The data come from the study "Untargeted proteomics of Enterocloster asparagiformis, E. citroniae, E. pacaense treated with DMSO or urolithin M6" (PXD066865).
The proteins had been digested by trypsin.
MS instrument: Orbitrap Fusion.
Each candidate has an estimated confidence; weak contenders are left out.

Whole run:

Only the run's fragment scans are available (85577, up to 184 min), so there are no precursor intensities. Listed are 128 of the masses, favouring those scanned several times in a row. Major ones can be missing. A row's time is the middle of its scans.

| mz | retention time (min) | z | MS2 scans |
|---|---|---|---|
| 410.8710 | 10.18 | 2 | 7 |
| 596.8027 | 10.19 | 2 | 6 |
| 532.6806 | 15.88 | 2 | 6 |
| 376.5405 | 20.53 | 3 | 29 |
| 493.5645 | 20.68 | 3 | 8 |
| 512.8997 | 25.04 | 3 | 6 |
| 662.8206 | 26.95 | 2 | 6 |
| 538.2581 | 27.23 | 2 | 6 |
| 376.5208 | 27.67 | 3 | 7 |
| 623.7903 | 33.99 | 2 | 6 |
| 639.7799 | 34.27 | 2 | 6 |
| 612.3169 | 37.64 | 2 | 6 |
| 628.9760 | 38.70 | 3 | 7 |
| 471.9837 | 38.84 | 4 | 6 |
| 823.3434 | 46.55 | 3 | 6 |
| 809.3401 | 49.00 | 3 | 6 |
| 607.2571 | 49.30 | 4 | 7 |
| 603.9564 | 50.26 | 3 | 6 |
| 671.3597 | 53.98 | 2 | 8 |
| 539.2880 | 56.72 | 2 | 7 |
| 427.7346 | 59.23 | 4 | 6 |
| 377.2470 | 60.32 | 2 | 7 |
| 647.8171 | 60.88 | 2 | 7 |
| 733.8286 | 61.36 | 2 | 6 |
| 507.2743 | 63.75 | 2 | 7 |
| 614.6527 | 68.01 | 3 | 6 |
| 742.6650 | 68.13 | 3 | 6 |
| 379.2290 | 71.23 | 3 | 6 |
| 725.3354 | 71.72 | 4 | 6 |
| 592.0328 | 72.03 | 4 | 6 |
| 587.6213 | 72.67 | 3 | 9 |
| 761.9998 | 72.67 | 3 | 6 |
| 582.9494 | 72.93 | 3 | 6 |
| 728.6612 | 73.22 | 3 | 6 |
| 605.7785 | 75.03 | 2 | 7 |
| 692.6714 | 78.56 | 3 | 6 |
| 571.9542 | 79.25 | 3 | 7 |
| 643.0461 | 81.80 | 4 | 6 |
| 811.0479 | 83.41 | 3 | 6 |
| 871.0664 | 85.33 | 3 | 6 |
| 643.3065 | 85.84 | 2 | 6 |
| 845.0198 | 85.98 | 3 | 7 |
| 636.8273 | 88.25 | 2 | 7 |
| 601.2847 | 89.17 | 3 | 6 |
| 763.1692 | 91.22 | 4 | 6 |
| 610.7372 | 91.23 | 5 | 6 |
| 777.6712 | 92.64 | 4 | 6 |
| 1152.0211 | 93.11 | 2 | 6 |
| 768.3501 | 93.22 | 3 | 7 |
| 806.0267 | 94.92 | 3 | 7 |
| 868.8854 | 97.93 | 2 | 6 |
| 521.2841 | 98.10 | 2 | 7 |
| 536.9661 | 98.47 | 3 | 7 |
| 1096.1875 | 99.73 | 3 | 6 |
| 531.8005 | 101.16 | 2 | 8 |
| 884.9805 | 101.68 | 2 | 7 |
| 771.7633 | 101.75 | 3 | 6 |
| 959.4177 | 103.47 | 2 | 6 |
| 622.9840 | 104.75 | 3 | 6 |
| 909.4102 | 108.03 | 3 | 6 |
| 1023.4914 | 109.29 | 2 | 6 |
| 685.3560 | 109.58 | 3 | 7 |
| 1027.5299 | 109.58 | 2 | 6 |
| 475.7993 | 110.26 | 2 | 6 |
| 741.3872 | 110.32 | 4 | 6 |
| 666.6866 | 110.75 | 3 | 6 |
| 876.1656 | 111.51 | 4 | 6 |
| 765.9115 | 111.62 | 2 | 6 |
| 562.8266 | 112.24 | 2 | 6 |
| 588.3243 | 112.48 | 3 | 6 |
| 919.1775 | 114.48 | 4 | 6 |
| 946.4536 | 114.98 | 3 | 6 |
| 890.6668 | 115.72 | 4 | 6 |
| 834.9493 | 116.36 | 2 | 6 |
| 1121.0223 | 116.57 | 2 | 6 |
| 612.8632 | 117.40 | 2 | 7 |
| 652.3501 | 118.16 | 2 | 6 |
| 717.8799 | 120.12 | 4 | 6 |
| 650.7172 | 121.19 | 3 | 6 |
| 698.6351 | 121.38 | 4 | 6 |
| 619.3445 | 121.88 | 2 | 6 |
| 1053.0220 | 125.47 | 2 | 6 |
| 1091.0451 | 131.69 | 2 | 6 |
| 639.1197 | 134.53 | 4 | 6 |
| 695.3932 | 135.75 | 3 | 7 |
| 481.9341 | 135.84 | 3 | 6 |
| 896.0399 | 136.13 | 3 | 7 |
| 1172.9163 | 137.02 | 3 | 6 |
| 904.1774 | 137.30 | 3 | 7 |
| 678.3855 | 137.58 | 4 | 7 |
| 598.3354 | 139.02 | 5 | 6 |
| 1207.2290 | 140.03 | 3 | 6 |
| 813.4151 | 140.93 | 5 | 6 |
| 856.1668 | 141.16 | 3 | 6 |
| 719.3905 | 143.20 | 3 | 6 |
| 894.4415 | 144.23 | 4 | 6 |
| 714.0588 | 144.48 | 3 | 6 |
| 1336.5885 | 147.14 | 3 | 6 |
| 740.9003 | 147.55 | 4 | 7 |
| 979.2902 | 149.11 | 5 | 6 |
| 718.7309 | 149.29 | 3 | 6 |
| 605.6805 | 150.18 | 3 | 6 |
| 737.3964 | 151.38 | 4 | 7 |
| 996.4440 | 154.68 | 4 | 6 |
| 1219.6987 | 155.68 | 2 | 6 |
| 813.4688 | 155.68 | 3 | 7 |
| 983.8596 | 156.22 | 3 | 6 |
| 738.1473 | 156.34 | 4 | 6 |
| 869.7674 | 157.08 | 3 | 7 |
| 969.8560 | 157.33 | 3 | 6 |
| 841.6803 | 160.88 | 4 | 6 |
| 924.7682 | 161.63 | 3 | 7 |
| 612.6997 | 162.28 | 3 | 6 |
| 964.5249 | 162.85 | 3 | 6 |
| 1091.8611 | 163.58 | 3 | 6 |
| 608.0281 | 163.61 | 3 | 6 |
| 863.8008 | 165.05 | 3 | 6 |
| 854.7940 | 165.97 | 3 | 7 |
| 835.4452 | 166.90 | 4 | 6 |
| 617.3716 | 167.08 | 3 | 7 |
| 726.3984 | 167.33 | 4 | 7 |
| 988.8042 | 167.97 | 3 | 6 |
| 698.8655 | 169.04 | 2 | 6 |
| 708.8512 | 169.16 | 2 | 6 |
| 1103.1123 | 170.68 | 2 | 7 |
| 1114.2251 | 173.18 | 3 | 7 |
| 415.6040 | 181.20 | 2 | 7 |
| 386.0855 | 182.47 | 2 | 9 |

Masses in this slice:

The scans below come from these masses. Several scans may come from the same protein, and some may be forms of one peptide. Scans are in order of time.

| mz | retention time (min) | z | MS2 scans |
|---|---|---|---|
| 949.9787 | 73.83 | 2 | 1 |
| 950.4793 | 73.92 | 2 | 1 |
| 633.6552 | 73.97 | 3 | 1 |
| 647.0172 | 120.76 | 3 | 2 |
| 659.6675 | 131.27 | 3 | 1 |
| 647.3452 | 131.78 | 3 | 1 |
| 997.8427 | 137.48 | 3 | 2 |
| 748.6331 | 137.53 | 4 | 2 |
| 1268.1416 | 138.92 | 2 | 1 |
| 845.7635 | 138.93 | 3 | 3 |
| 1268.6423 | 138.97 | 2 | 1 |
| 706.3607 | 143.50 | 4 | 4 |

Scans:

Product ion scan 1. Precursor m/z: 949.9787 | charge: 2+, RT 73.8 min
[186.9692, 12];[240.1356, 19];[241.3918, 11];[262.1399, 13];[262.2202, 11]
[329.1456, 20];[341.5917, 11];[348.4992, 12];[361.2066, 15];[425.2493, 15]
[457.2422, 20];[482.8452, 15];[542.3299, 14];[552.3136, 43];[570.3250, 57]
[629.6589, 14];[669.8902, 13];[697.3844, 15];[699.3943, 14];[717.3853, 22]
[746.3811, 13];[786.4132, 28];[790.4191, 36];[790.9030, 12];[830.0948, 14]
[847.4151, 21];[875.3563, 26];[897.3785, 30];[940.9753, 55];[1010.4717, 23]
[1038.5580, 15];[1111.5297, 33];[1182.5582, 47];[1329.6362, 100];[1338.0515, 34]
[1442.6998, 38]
Candidate: EAQKIFATYTQEQVDK (confident, 99%)
Marked peaks:
mz,ion
1329.64,y11
570.33,b5
940.98,precursor-H2O++
1182.56,y10
552.31,b5-H2O
1442.70,y12
1111.53,y9
1010.47,y8
717.39,b6
847.42,y7
457.24,b4
329.15,b3
361.21,y3
542.33,a5
699.39,b6-H2O
262.14,y2
746.38,y6

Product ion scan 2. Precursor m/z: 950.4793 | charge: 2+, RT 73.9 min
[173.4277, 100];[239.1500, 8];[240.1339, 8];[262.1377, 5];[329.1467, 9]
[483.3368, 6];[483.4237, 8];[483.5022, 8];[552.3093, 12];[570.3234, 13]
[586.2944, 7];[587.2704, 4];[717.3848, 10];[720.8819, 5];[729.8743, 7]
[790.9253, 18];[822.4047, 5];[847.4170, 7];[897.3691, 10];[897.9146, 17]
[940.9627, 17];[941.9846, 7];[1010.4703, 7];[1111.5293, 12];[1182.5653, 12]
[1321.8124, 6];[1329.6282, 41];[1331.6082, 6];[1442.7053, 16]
Candidate: EAQKIFATYTQEQVDK via the M+1 peak (confident, 99%)
Marked peaks:
mz,ion
1329.63,y11
940.96,precursor-H2O++
1442.71,y12
570.32,b5
1182.57,y10
1111.53,y9
552.31,b5-H2O
717.38,b6
329.15,b3
847.42,y7
1010.47,y8
262.14,y2

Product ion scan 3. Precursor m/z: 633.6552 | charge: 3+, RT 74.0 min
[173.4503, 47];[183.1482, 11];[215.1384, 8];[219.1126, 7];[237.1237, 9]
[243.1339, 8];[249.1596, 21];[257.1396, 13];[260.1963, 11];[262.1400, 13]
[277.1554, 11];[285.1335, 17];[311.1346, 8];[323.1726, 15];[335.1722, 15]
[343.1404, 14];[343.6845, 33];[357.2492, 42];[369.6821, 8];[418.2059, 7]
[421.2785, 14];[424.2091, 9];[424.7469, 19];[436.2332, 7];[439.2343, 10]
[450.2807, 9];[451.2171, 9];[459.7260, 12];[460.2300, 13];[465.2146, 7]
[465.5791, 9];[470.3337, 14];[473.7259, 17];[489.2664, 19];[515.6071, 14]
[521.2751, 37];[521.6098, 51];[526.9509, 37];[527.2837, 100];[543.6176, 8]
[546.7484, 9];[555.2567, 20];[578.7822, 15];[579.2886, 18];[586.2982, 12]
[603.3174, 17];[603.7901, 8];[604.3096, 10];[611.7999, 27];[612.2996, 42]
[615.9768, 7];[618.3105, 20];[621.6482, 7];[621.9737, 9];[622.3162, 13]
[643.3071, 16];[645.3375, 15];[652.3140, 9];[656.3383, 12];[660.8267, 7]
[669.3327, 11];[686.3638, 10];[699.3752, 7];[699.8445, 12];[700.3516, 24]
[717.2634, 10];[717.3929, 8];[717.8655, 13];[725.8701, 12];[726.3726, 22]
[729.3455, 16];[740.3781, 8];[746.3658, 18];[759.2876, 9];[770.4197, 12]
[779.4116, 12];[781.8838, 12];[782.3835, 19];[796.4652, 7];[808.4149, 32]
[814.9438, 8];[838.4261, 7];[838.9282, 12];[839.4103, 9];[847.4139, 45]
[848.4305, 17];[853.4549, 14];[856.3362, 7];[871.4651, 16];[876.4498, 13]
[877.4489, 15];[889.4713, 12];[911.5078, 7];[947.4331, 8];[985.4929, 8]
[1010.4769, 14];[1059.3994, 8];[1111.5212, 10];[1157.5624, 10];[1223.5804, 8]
Same neutral mass as scan 1, in a different charge state and at about the same time. Shared peaks include that scan's b6, y2, y6, y7, y8 and y9.
Candidate: EAQKIFATYTQEQVDK (probable, 95%)
Marked peaks:
mz,ion
847.41,y7
618.31,y5
489.27,y4
746.37,y6
729.35,y6-NH3
871.47,b8-H2O
1010.48,y8
876.45,y15-H2O++
262.14,y2
770.42,b7-H2O
889.47,b8
277.16,b5-NH3++
439.23,b4-H2O
1111.52,y9
424.21,y7++
717.39,b6
311.13,b3-H2O
699.38,b6-H2O
436.23,b8-H2O++

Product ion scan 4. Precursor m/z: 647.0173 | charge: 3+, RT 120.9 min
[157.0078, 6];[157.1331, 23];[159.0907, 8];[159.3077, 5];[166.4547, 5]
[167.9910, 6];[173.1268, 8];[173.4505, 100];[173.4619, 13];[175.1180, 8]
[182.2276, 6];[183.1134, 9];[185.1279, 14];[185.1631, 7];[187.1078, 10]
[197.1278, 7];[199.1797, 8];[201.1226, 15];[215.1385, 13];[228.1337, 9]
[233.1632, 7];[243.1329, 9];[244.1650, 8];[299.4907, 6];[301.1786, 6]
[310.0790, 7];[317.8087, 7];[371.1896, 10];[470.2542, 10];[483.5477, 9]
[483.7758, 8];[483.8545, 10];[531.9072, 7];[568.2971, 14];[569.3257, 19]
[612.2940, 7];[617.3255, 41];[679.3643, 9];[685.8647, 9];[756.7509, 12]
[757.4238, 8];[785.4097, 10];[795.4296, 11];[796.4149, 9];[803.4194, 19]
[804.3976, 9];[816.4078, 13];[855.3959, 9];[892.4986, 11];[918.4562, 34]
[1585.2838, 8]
Candidate: IEQVVPEIIDSVDGLNAK (probable, 90%)
Marked peaks:
mz,ion
617.33,y6
918.46,y9
569.33,b5
803.42,y8
201.12,y2-NH3
568.30,int(PEIID)
215.14,a2
795.43,b7
470.25,b4
785.41,y8-H2O
371.19,b3
685.86,y13++
243.13,b2

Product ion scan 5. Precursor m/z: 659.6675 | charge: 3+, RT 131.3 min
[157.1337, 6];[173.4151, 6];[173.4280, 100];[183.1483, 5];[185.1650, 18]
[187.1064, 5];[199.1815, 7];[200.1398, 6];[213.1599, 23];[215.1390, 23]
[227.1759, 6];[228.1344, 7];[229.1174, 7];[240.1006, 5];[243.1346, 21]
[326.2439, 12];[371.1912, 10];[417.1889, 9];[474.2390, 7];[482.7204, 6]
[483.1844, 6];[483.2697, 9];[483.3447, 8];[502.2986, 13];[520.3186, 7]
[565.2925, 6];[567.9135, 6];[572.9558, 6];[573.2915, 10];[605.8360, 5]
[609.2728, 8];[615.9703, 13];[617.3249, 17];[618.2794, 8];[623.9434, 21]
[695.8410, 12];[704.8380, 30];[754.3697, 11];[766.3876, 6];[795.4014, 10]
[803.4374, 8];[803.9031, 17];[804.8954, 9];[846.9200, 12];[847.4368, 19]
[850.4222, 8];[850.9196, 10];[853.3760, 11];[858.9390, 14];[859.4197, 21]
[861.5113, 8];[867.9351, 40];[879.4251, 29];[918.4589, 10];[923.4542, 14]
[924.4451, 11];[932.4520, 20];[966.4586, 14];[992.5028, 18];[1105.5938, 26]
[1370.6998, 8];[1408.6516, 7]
Against scan 4, this peptide measures about 37.95 Da heavier. The peaks in common include that scan's b2, b3, y6, y8 and y9. Moved by the same mass, divided by the ion's charge: that scan's y13++ to 704.84.
Candidate: IEQVVPEIIDSVDGLNAK plus a calcium ion in place of two protons (+37.947 Da), site not determined (probable, 90%)
Marked peaks:
mz,ion
867.94,y16++
704.84,y13++
215.14,a2
859.42,y16-NH3++
243.13,b2
932.45,y17++
803.90,y15++
617.32,y6
923.45,y17-H2O++
858.94,y16-H2O++
502.30,y5
695.84,y13-H2O++
754.37,y14++
918.46,y9
795.40,y15-NH3++
371.19,b3
803.44,y8
1408.65,y13
200.14,y2-H2O

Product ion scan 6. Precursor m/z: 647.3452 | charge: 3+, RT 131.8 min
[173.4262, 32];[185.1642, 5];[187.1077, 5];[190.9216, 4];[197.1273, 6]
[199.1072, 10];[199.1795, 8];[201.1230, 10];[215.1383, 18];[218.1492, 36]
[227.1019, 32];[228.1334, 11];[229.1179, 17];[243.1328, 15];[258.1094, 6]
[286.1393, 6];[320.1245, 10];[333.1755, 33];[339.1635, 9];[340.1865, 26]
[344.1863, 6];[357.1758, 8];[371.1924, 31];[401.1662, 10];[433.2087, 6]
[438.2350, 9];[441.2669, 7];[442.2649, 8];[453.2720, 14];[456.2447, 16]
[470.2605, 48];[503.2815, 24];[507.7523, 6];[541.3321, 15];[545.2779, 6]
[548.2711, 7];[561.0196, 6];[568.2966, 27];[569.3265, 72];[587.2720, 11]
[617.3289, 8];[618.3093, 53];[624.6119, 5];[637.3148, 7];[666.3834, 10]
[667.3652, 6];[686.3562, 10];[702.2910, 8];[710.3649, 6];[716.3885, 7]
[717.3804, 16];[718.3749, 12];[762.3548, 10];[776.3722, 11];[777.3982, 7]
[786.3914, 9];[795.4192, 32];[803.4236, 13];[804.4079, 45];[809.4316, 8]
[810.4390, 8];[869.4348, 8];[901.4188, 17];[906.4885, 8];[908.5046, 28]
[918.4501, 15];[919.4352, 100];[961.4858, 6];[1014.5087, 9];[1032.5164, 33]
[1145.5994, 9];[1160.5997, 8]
Compared with scan 4, the neutral mass is about 0.98 Da heavier. The peaks in common include that scan's b2, b3, b4, b5 and b7. Shifted by that mass, divided by the ion's charge: that scan's y6 to 618.31, y8 to 804.41, y9 to 919.44, y13++ to 686.36.
Candidate: IEQVVPEIIDSVDGLN(+0.98)AK (confident, 99%)
Marked peaks:
mz,ion
919.44,y9
569.33,b5
618.31,y6
470.26,b4
804.41,y8
218.15,y2
333.18,y3
1032.52,y10
795.42,b7
227.10,int(PE)
371.19,b3
908.50,b8
568.30,int(PEIID)
340.19,int(PEI)
503.28,y5
215.14,a2
229.12,int(ID)
901.42,y9-H2O
456.24,int(EQVV)
717.38,y7
243.13,b2
541.33,a5
453.27,int(PEII)
228.13,int(QV)
401.17,int(DGLN(+0.98))
666.38,b6
686.36,y13++
201.12,y2-NH3
199.11,int(PE-CO)
339.16,int(EQV-H2O)
786.39,y8-H2O
1014.51,y10-H2O
1145.60,y11
357.18,int(EQV)
442.26,a4
258.11,int(EQ)
507.75,y10-H2O++
286.14,int(DGL)
197.13,int(VP)
187.11,int(SV)

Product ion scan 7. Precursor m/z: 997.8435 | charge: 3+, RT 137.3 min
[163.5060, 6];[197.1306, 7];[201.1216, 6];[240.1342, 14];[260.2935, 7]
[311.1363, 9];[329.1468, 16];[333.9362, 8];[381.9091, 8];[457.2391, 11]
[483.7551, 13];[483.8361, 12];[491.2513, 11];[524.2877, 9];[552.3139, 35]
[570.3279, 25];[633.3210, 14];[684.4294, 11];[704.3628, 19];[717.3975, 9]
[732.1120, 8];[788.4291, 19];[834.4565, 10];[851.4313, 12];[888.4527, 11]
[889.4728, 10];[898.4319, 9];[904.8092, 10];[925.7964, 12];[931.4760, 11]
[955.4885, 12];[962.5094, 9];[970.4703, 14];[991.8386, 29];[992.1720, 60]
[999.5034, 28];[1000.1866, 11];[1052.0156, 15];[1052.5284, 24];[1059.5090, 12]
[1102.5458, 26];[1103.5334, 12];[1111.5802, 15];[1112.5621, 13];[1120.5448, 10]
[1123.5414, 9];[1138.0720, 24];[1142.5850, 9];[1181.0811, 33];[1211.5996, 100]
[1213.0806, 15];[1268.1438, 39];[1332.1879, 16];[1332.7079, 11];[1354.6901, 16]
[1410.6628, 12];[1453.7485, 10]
Compared with scan 3, the neutral mass is about 1092.56 Da heavier. Shared peaks include scan 3's b6 and b8. Shifted by that mass: scan 3's y2 to 1354.69 (y13 here).
Candidate: EAQKIFATYTQEQVDKIFFAAASAADK (confident, 99%)
Marked peaks:
mz,ion
1211.60,y22++
992.17,precursor-NH3+++
1268.14,y23++
552.31,b5-H2O
991.84,precursor-H2O+++
1102.55,y20++
570.33,b5
1138.07,y21++
1052.53,b9
704.36,y8
788.43,b7
1332.19,y24++
1354.69,y13
329.15,b3
1111.58,y11
1052.02,y19++
633.32,y7
851.43,y9
1410.66,b12
491.25,y5
457.24,b4
889.47,b8
1453.75,y14
311.14,b3-H2O
717.40,b6

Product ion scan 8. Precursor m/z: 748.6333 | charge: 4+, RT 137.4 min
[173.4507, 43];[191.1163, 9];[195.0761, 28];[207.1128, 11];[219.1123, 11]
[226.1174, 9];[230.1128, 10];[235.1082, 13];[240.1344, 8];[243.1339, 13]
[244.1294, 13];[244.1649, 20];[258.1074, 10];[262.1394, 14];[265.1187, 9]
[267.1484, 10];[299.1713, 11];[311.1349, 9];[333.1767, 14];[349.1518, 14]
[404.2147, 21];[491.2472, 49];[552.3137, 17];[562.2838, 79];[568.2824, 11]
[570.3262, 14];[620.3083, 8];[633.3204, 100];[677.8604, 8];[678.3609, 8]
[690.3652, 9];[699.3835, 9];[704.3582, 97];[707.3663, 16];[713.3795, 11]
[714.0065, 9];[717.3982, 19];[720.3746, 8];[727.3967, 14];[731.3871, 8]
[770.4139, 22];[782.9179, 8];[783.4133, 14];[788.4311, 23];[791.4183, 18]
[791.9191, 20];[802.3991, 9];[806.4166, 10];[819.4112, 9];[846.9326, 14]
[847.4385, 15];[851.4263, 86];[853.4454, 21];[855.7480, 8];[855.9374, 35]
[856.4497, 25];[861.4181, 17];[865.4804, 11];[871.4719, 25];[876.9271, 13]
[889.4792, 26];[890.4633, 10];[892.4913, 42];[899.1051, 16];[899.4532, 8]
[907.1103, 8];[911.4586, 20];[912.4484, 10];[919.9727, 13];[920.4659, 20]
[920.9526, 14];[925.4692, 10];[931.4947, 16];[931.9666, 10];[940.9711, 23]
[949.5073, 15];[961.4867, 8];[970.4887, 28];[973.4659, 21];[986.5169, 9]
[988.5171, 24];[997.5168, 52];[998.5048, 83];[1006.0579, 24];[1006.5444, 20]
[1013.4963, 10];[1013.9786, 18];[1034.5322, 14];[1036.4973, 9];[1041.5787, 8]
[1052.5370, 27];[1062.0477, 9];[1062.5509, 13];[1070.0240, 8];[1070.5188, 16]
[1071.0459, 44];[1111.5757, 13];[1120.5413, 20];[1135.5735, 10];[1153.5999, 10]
The same neutral mass as scan 7, at another charge and at about the same time. Recurring here: scan 7's b7, b8, b9, y5, y7, y8, y9 and y11.
Candidate: EAQKIFATYTQEQVDKIFFAAASAADK (confident, 99%)
Marked peaks:
mz,ion
633.32,y7
704.36,y8
851.43,y9
998.50,y10
562.28,y6
997.52,b17++
491.25,y5
1071.05,b18++
855.94,y16++
970.49,y18++
1052.54,b9
889.48,b8
871.47,b8-H2O
988.52,b17-H2O++
940.97,b16++
788.43,b7
770.41,b7-H2O
404.21,y4
791.92,y15++ isotope
911.46,y17-NH3++
717.40,b6
791.42,y15++
552.31,b5-H2O
847.44,y16-NH3++
727.40,y14++
1034.53,b9-H2O
333.18,y3
570.33,b5
262.14,y2
846.93,y16-H2O++
1062.55,b18-NH3++
244.13,y2-H2O
919.97,y17++
876.93,b15++
1111.58,y11
219.11,int(FA)
931.97,b16-H2O++
230.11,int(TQ)
1153.60,b10
258.11,int(QE)
1135.57,b10-H2O
699.38,b6-H2O
819.41,b14++
1062.05,b18-H2O++
191.12,int(FA-CO)
265.12,int(TY)
311.13,b3-H2O
961.49,y18-H2O++
678.36,y13++ isotope
677.86,y13++

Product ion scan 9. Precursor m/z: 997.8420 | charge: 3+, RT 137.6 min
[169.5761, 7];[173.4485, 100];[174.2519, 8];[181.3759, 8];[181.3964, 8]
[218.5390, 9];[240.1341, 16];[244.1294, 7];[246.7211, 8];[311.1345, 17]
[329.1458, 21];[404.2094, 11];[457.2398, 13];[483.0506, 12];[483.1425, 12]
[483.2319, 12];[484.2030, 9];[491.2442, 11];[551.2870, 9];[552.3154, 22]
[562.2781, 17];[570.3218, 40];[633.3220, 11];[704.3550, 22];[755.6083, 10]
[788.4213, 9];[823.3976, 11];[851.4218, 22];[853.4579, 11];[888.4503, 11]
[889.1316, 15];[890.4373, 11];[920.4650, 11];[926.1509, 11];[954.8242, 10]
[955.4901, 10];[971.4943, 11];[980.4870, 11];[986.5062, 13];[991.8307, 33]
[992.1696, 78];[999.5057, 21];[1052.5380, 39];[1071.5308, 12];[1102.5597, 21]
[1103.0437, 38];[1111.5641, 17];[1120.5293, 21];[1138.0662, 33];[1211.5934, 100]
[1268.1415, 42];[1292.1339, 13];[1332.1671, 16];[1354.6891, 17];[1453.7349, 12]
Same neutral mass as scan 8, at another charge and at about the same time. Recurring here: scan 8's b9, y4, y5, y6, y7, y8, y9 and y11.
Candidate: EAQKIFATYTQEQVDKIFFAAASAADK (confident, 99%)
Marked peaks:
mz,ion
1211.59,y22++
992.17,precursor-NH3+++
1268.14,y23++
570.32,b5
1052.54,b9
991.83,precursor-H2O+++
1138.07,y21++
851.42,y9
552.32,b5-H2O
704.36,y8
1102.56,y20++
329.15,b3
562.28,y6
1354.69,y13
311.13,b3-H2O
1111.56,y11
1332.17,y24++
457.24,b4
633.32,y7
404.21,y4
980.49,y10-H2O
491.24,y5
954.82,y26+++
788.42,b7
244.13,y2-H2O

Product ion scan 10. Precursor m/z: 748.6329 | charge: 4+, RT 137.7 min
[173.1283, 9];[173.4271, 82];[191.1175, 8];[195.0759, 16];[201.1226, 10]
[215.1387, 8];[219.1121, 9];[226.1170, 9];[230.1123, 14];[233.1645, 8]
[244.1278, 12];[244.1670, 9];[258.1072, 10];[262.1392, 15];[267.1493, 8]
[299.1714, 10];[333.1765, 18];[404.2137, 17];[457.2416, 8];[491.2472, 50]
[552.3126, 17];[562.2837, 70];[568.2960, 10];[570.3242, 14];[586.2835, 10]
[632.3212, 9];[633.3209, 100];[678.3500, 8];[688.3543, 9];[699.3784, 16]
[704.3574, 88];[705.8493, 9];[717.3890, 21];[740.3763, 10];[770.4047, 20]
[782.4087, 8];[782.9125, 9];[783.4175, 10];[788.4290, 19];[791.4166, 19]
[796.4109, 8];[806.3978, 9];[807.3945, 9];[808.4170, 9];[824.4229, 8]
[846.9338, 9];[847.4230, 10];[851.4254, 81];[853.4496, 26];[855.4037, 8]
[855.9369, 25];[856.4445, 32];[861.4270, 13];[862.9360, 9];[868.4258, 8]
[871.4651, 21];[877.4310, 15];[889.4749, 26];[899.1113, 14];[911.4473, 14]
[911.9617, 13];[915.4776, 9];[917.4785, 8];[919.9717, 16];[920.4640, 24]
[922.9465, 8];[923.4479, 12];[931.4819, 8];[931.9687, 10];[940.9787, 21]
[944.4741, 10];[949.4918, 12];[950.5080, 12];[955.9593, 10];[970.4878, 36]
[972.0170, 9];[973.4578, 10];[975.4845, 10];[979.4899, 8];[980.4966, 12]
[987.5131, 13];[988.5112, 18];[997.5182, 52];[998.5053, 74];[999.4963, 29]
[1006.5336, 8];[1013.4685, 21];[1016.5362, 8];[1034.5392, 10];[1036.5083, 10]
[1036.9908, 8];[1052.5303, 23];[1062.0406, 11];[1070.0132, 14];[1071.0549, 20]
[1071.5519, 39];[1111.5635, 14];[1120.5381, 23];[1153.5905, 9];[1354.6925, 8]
The same precursor as scan 8 and at about the same time. Recurring here: scan 8's y8, y9, y10, y11, y15++, y16++, y17++ and y18++.
Candidate: EAQKIFATYTQEQVDKIFFAAASAADK (confident, 99%)
Marked peaks:
mz,ion
633.32,y7
704.36,y8
851.43,y9
998.51,y10
562.28,y6
997.52,b17++
491.25,y5
1071.55,b18++ isotope
970.49,y18++
856.44,y16++ isotope
889.47,b8
855.94,y16++
1052.53,b9
940.98,b16++
717.39,b6
871.47,b8-H2O
1071.05,b18++
791.42,y15++
788.43,b7
988.51,b17-H2O++
333.18,y3
552.31,b5-H2O
404.21,y4
919.97,y17++
699.38,b6-H2O
262.14,y2
570.32,b5
1111.56,y11
911.45,y17-NH3++
230.11,int(TQ)
244.13,y2-H2O
980.50,y10-H2O
1062.04,b18-H2O++
847.42,y16-NH3++
568.30,b10-H2O++
783.42,y15-NH3++ isotope
931.97,b16-H2O++
258.11,int(QE)
1034.54,b9-H2O
782.91,y15-NH3++
632.32,b11-H2O++
846.93,y16-H2O++
219.11,int(FA)
705.85,b12++
1153.59,b10
191.12,int(FA-CO)
1354.69,y13
457.24,b4
782.41,y15-H2O++

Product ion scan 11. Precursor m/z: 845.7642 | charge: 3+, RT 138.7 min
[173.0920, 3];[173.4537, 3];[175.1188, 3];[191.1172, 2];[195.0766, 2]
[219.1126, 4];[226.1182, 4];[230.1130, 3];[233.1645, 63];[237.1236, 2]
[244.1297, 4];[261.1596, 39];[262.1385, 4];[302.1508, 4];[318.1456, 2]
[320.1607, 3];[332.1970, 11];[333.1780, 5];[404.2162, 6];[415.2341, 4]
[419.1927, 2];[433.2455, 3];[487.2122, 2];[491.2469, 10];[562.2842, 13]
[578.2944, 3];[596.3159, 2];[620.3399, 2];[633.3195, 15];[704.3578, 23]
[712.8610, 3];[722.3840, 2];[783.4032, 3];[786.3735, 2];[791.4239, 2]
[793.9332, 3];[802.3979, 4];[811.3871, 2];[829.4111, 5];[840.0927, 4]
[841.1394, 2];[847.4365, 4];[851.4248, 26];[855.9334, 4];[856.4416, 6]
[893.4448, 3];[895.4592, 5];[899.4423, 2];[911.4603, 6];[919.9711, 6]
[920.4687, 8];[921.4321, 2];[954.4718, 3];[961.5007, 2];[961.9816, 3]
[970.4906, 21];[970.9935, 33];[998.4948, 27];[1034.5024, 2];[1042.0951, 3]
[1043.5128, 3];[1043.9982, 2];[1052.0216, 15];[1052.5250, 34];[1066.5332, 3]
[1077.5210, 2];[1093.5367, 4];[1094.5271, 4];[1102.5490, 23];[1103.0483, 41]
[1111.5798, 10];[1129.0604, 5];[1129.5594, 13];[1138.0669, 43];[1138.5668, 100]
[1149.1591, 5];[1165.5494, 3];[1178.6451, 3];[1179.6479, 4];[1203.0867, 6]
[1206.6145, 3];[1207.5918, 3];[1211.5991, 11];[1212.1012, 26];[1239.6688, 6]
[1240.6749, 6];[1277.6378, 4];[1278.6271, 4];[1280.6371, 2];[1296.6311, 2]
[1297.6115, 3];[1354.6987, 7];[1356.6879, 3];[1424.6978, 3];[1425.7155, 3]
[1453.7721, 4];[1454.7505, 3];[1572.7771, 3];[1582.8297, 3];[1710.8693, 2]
Compared with scan 10, this peptide measures about 456.23 Da lighter. The peaks in common include scan 10's y9, y10, y11, y13, y15++, y16++, y17++ and y18++. Shifted by that mass, divided by the ion's charge: scan 10's b6 to 261.16 (b2 here), b7 to 332.20 (b3 here), b8 to 433.25 (b4 here), b16++ to 712.86 (b12++ here).
Candidate: IFATYTQEQVDKIFFAAASAADK (confident, 99%)
Marked peaks:
mz,ion
1138.57,y21++ isotope
233.16,a2
1138.07,y21++
1103.05,y20++ isotope
261.16,b2
1052.53,y19++ isotope
970.99,y18++ isotope
998.49,y10
851.42,y9
1212.10,y22++ isotope
704.36,y8
1102.55,y20++
970.49,y18++
633.32,y7
1052.02,y19++
1129.56,y21-NH3++
562.28,y6
332.20,b3
1211.60,y22++
1111.58,y11
491.25,y5
920.47,y17++ isotope
1354.70,y13
1203.09,y22-NH3++
919.97,y17++
1240.67,y12 isotope
911.46,y17-NH3++
1239.67,y12
404.22,y4
856.44,y16++ isotope
1129.06,b21-NH3++
333.18,y3
855.93,y16++
262.14,y2
219.11,int(FA)
302.15,int(FAT-H2O)
244.13,y2-H2O
415.23,b4-H2O
1453.77,y14
1093.54,b20-NH3++
840.09,precursor-NH3+++
433.25,b4
230.11,int(TQ)
320.16,int(FAT)
1424.70,b12
712.86,b12++
961.98,y18-NH3++
1043.51,y19-NH3++
173.09,int(AT)
1066.53,b19++
578.29,b5-H2O
191.12,int(FA-CO)
1710.87,y16
487.21,int(TQEQ)
791.42,y15++
596.32,b5
620.34,y12++
237.12,y5-H2O++

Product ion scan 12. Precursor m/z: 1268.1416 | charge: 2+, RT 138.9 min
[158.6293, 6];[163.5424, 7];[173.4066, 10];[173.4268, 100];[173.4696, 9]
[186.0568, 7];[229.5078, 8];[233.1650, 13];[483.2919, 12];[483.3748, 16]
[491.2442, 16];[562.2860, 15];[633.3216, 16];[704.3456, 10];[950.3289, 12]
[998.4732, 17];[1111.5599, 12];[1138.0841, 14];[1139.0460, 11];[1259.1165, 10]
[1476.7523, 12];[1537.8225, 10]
The same neutral mass as scan 11, in a different charge state and at about the same time. The peaks in common include scan 11's y5, y6, y7, y8, y11 and y21++.
Candidate: IFATYTQEQVDKIFFAAASAADK (probable, 90%)
Marked peaks:
mz,ion
633.32,y7
491.24,y5
562.29,y6
1138.08,y21++
233.17,a2
1111.56,y11
1259.12,precursor-H2O++
704.35,y8

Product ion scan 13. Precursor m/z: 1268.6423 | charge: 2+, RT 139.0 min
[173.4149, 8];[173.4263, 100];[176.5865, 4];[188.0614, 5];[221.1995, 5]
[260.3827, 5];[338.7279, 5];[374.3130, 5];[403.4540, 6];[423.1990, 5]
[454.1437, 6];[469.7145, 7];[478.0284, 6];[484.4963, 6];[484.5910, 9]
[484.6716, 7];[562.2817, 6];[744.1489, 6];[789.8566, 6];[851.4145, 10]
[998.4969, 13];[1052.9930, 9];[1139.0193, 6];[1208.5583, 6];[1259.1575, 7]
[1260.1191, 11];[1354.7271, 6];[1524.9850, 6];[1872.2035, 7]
Candidate: IFATYTQEQVDKIFFAAASAADK via the M+1 peak (possible, 60%)
Marked peaks:
mz,ion
998.50,y10
851.41,y9
1259.16,precursor-H2O++
1354.73,y13
562.28,y6

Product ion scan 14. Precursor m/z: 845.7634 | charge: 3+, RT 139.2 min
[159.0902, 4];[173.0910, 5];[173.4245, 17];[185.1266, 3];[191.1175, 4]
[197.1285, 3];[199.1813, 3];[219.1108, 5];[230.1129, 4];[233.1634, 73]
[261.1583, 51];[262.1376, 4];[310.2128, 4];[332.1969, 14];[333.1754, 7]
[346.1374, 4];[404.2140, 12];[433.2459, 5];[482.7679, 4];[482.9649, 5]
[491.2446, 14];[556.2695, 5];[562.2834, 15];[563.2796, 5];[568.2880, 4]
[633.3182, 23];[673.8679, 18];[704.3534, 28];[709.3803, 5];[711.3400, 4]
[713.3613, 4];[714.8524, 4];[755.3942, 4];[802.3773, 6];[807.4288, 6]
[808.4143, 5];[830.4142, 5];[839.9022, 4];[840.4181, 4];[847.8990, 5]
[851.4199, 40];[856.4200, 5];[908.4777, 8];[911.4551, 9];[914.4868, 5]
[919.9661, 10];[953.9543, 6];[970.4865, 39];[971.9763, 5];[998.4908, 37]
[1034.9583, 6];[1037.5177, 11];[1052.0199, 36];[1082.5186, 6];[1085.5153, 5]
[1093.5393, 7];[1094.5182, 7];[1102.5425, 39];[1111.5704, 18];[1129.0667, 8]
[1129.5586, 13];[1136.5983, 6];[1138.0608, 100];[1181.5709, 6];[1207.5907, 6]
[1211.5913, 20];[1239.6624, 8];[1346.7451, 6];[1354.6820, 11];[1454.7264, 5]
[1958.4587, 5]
Same neutral mass as scan 12, at another charge and at about the same time. The peaks in common include scan 12's y5, y6, y7, y8, y11 and y21++.
Candidate: IFATYTQEQVDKIFFAAASAADK (confident, 99%)
Marked peaks:
mz,ion
1138.06,y21++
233.16,a2
261.16,b2
851.42,y9
1102.54,y20++
970.49,y18++
998.49,y10
1052.02,y19++
704.35,y8
633.32,y7
1211.59,y22++
1111.57,y11
562.28,y6
332.20,b3
491.24,y5
1129.56,y21-NH3++
404.21,y4
1354.68,y13
919.97,y17++
911.46,y17-NH3++
1239.66,y12
1129.07,b21-NH3++
1093.54,b20-NH3++
333.18,y3
1082.52,b9
1181.57,b10
433.25,b4
219.11,int(FA)
173.09,int(AT)
262.14,y2
191.12,int(FA-CO)
230.11,int(TQ)

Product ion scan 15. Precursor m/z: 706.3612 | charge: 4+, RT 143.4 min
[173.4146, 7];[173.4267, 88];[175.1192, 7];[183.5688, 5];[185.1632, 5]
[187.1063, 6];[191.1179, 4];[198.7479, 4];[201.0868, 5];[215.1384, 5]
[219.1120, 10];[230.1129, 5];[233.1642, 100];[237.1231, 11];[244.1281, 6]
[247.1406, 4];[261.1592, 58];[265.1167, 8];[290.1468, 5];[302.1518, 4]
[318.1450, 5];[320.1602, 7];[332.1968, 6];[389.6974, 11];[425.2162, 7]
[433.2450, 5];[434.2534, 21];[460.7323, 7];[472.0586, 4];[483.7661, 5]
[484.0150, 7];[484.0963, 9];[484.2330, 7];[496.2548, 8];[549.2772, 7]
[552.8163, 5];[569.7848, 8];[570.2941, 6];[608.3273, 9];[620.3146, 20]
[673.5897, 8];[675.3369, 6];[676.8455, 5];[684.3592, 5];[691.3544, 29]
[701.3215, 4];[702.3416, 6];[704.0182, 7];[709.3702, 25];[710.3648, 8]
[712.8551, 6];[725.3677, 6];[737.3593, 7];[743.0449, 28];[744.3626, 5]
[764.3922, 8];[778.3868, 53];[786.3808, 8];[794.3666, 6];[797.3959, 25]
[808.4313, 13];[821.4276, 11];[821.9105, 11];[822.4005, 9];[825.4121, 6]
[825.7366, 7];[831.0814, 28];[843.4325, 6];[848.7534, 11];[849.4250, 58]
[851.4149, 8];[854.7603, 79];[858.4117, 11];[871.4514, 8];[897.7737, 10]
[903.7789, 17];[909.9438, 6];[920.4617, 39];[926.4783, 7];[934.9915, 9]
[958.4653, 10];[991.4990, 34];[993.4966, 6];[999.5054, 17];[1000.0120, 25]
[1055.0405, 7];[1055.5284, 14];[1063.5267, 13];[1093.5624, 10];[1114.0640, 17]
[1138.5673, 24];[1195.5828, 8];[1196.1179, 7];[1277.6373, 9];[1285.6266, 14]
Against scan 11, the neutral mass is about 287.14 Da heavier. Shared peaks include that scan's b2, b3, b4 and b12++. Moved by the same mass: scan 11's y2 to 549.28 (y4 here), y3 to 620.31 (y5 here), y4 to 691.35 (y6 here), y5 to 778.39 (y7 here), y6 to 849.43 (y8 here).
Candidate: IFATYTQEQVDKIFFAAASAADKMR (confident, 99%)
Marked peaks:
mz,ion
233.16,a2
854.76,y23+++
261.16,b2
849.43,y8
778.39,y7
920.46,y9
991.50,y10
691.35,y6
743.04,y20+++
831.08,y22+++
709.37,y19+++
1000.01,y18++ isotope
797.40,y21+++
1138.57,y11
434.25,y3
620.31,y5
903.78,y24+++
1114.06,y20++
999.51,y18++
1285.63,y12
1063.53,y19++
237.12,int(TY-CO)
389.70,y7++
821.43,y15++
219.11,int(FA)
934.99,y17++
496.25,y10++
1195.58,y21++
569.78,y11++
265.12,int(TY)
460.73,y9++
425.22,y8++
320.16,int(FAT)
926.48,y17-NH3++
175.12,y1
549.28,y4
712.86,b12++
825.41,b7
332.20,b3
244.13,int(DK)
433.25,b4
230.11,int(TQ)
191.12,int(FA-CO)
302.15,y5-NH3++

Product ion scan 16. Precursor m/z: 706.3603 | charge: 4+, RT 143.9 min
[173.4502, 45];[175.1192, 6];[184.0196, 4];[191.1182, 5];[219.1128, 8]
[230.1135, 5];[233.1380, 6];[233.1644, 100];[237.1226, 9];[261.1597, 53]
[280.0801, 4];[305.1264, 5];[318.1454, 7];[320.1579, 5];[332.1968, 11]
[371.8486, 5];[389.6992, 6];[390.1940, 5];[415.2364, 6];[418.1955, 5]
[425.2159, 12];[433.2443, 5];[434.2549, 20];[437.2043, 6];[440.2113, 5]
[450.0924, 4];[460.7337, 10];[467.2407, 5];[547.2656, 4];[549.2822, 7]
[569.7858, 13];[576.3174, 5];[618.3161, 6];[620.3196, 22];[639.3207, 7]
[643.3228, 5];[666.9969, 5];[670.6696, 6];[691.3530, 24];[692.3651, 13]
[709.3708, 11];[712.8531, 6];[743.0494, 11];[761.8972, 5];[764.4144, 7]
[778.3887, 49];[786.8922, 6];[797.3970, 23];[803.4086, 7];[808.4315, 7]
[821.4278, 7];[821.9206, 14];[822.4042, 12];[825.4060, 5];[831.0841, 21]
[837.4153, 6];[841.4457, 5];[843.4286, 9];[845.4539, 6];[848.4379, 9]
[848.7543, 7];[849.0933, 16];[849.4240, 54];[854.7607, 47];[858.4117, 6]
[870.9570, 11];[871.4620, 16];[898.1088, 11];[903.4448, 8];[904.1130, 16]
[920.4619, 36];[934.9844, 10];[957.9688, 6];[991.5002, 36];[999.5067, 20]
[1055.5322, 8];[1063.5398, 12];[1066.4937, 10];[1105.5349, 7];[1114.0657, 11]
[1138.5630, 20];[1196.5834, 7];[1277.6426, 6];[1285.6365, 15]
Same precursor as scan 15. Recurring here: scan 15's y18++, y19++, y19+++, y20++, y20+++, y21+++, y22+++ and y23+++.
Candidate: IFATYTQEQVDKIFFAAASAADKMR (confident, 99%)
Marked peaks:
mz,ion
233.16,a2
849.42,y8
261.16,b2
778.39,y7
854.76,y23+++
991.50,y10
920.46,y9
691.35,y6
797.40,y21+++
620.32,y5
831.08,y22+++
1138.56,y11
999.51,y18++
434.25,y3
871.46,y16++ isotope
1285.64,y12
569.79,y11++
425.22,y8++
1063.54,y19++
709.37,y19+++
870.96,y16++
743.05,y20+++
332.20,b3
1114.07,y20++
934.98,y17++
460.73,y9++
219.11,int(FA)
903.44,y9-NH3
821.43,y15++
549.28,y4
437.20,int(ATYT)
712.85,b12++
389.70,y7++
415.24,b4-H2O
175.12,y1
191.12,int(FA-CO)
825.41,b7
320.16,int(FAT)
433.24,b4
230.11,int(TQ)
643.32,y12++

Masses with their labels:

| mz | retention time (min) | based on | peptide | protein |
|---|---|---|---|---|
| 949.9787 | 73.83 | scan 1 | EAQKIFATYTQEQVDK | adhE |
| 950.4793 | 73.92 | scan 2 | EAQKIFATYTQEQVDK via the M+1 peak | adhE |
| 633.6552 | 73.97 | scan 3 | EAQKIFATYTQEQVDK | adhE |
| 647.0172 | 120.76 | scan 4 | IEQVVPEIIDSVDGLNAK | adhE |
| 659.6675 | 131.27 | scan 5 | IEQVVPEIIDSVDGLNAK plus a calcium ion in place of two protons (+37.947 Da), site not determined | adhE |
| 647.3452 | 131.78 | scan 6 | IEQVVPEIIDSVDGLN(+0.98)AK | adhE |
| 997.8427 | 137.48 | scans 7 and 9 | EAQKIFATYTQEQVDKIFFAAASAADK | adhE |
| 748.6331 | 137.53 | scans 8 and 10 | EAQKIFATYTQEQVDKIFFAAASAADK | adhE |
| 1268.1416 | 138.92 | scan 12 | IFATYTQEQVDKIFFAAASAADK | adhE |
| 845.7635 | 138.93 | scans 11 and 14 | IFATYTQEQVDKIFFAAASAADK | adhE |
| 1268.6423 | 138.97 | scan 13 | IFATYTQEQVDKIFFAAASAADK via the M+1 peak (uncertain) | adhE, if the peptide is right |
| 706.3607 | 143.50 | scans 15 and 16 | IFATYTQEQVDKIFFAAASAADKMR | adhE |

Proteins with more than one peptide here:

- Scans 1, 2, 3, 4, 5, 6, 7, 8, 9, 10, 11, 12, 14, 15 and 16: 5 peptides of Aldehyde-alcohol dehydrogenase (adhE, A0ABV1D561, Enterocloster hominis). These scans cover residues 5-22 and 28-56 of its 870 residues. Scan 13 may belong here too.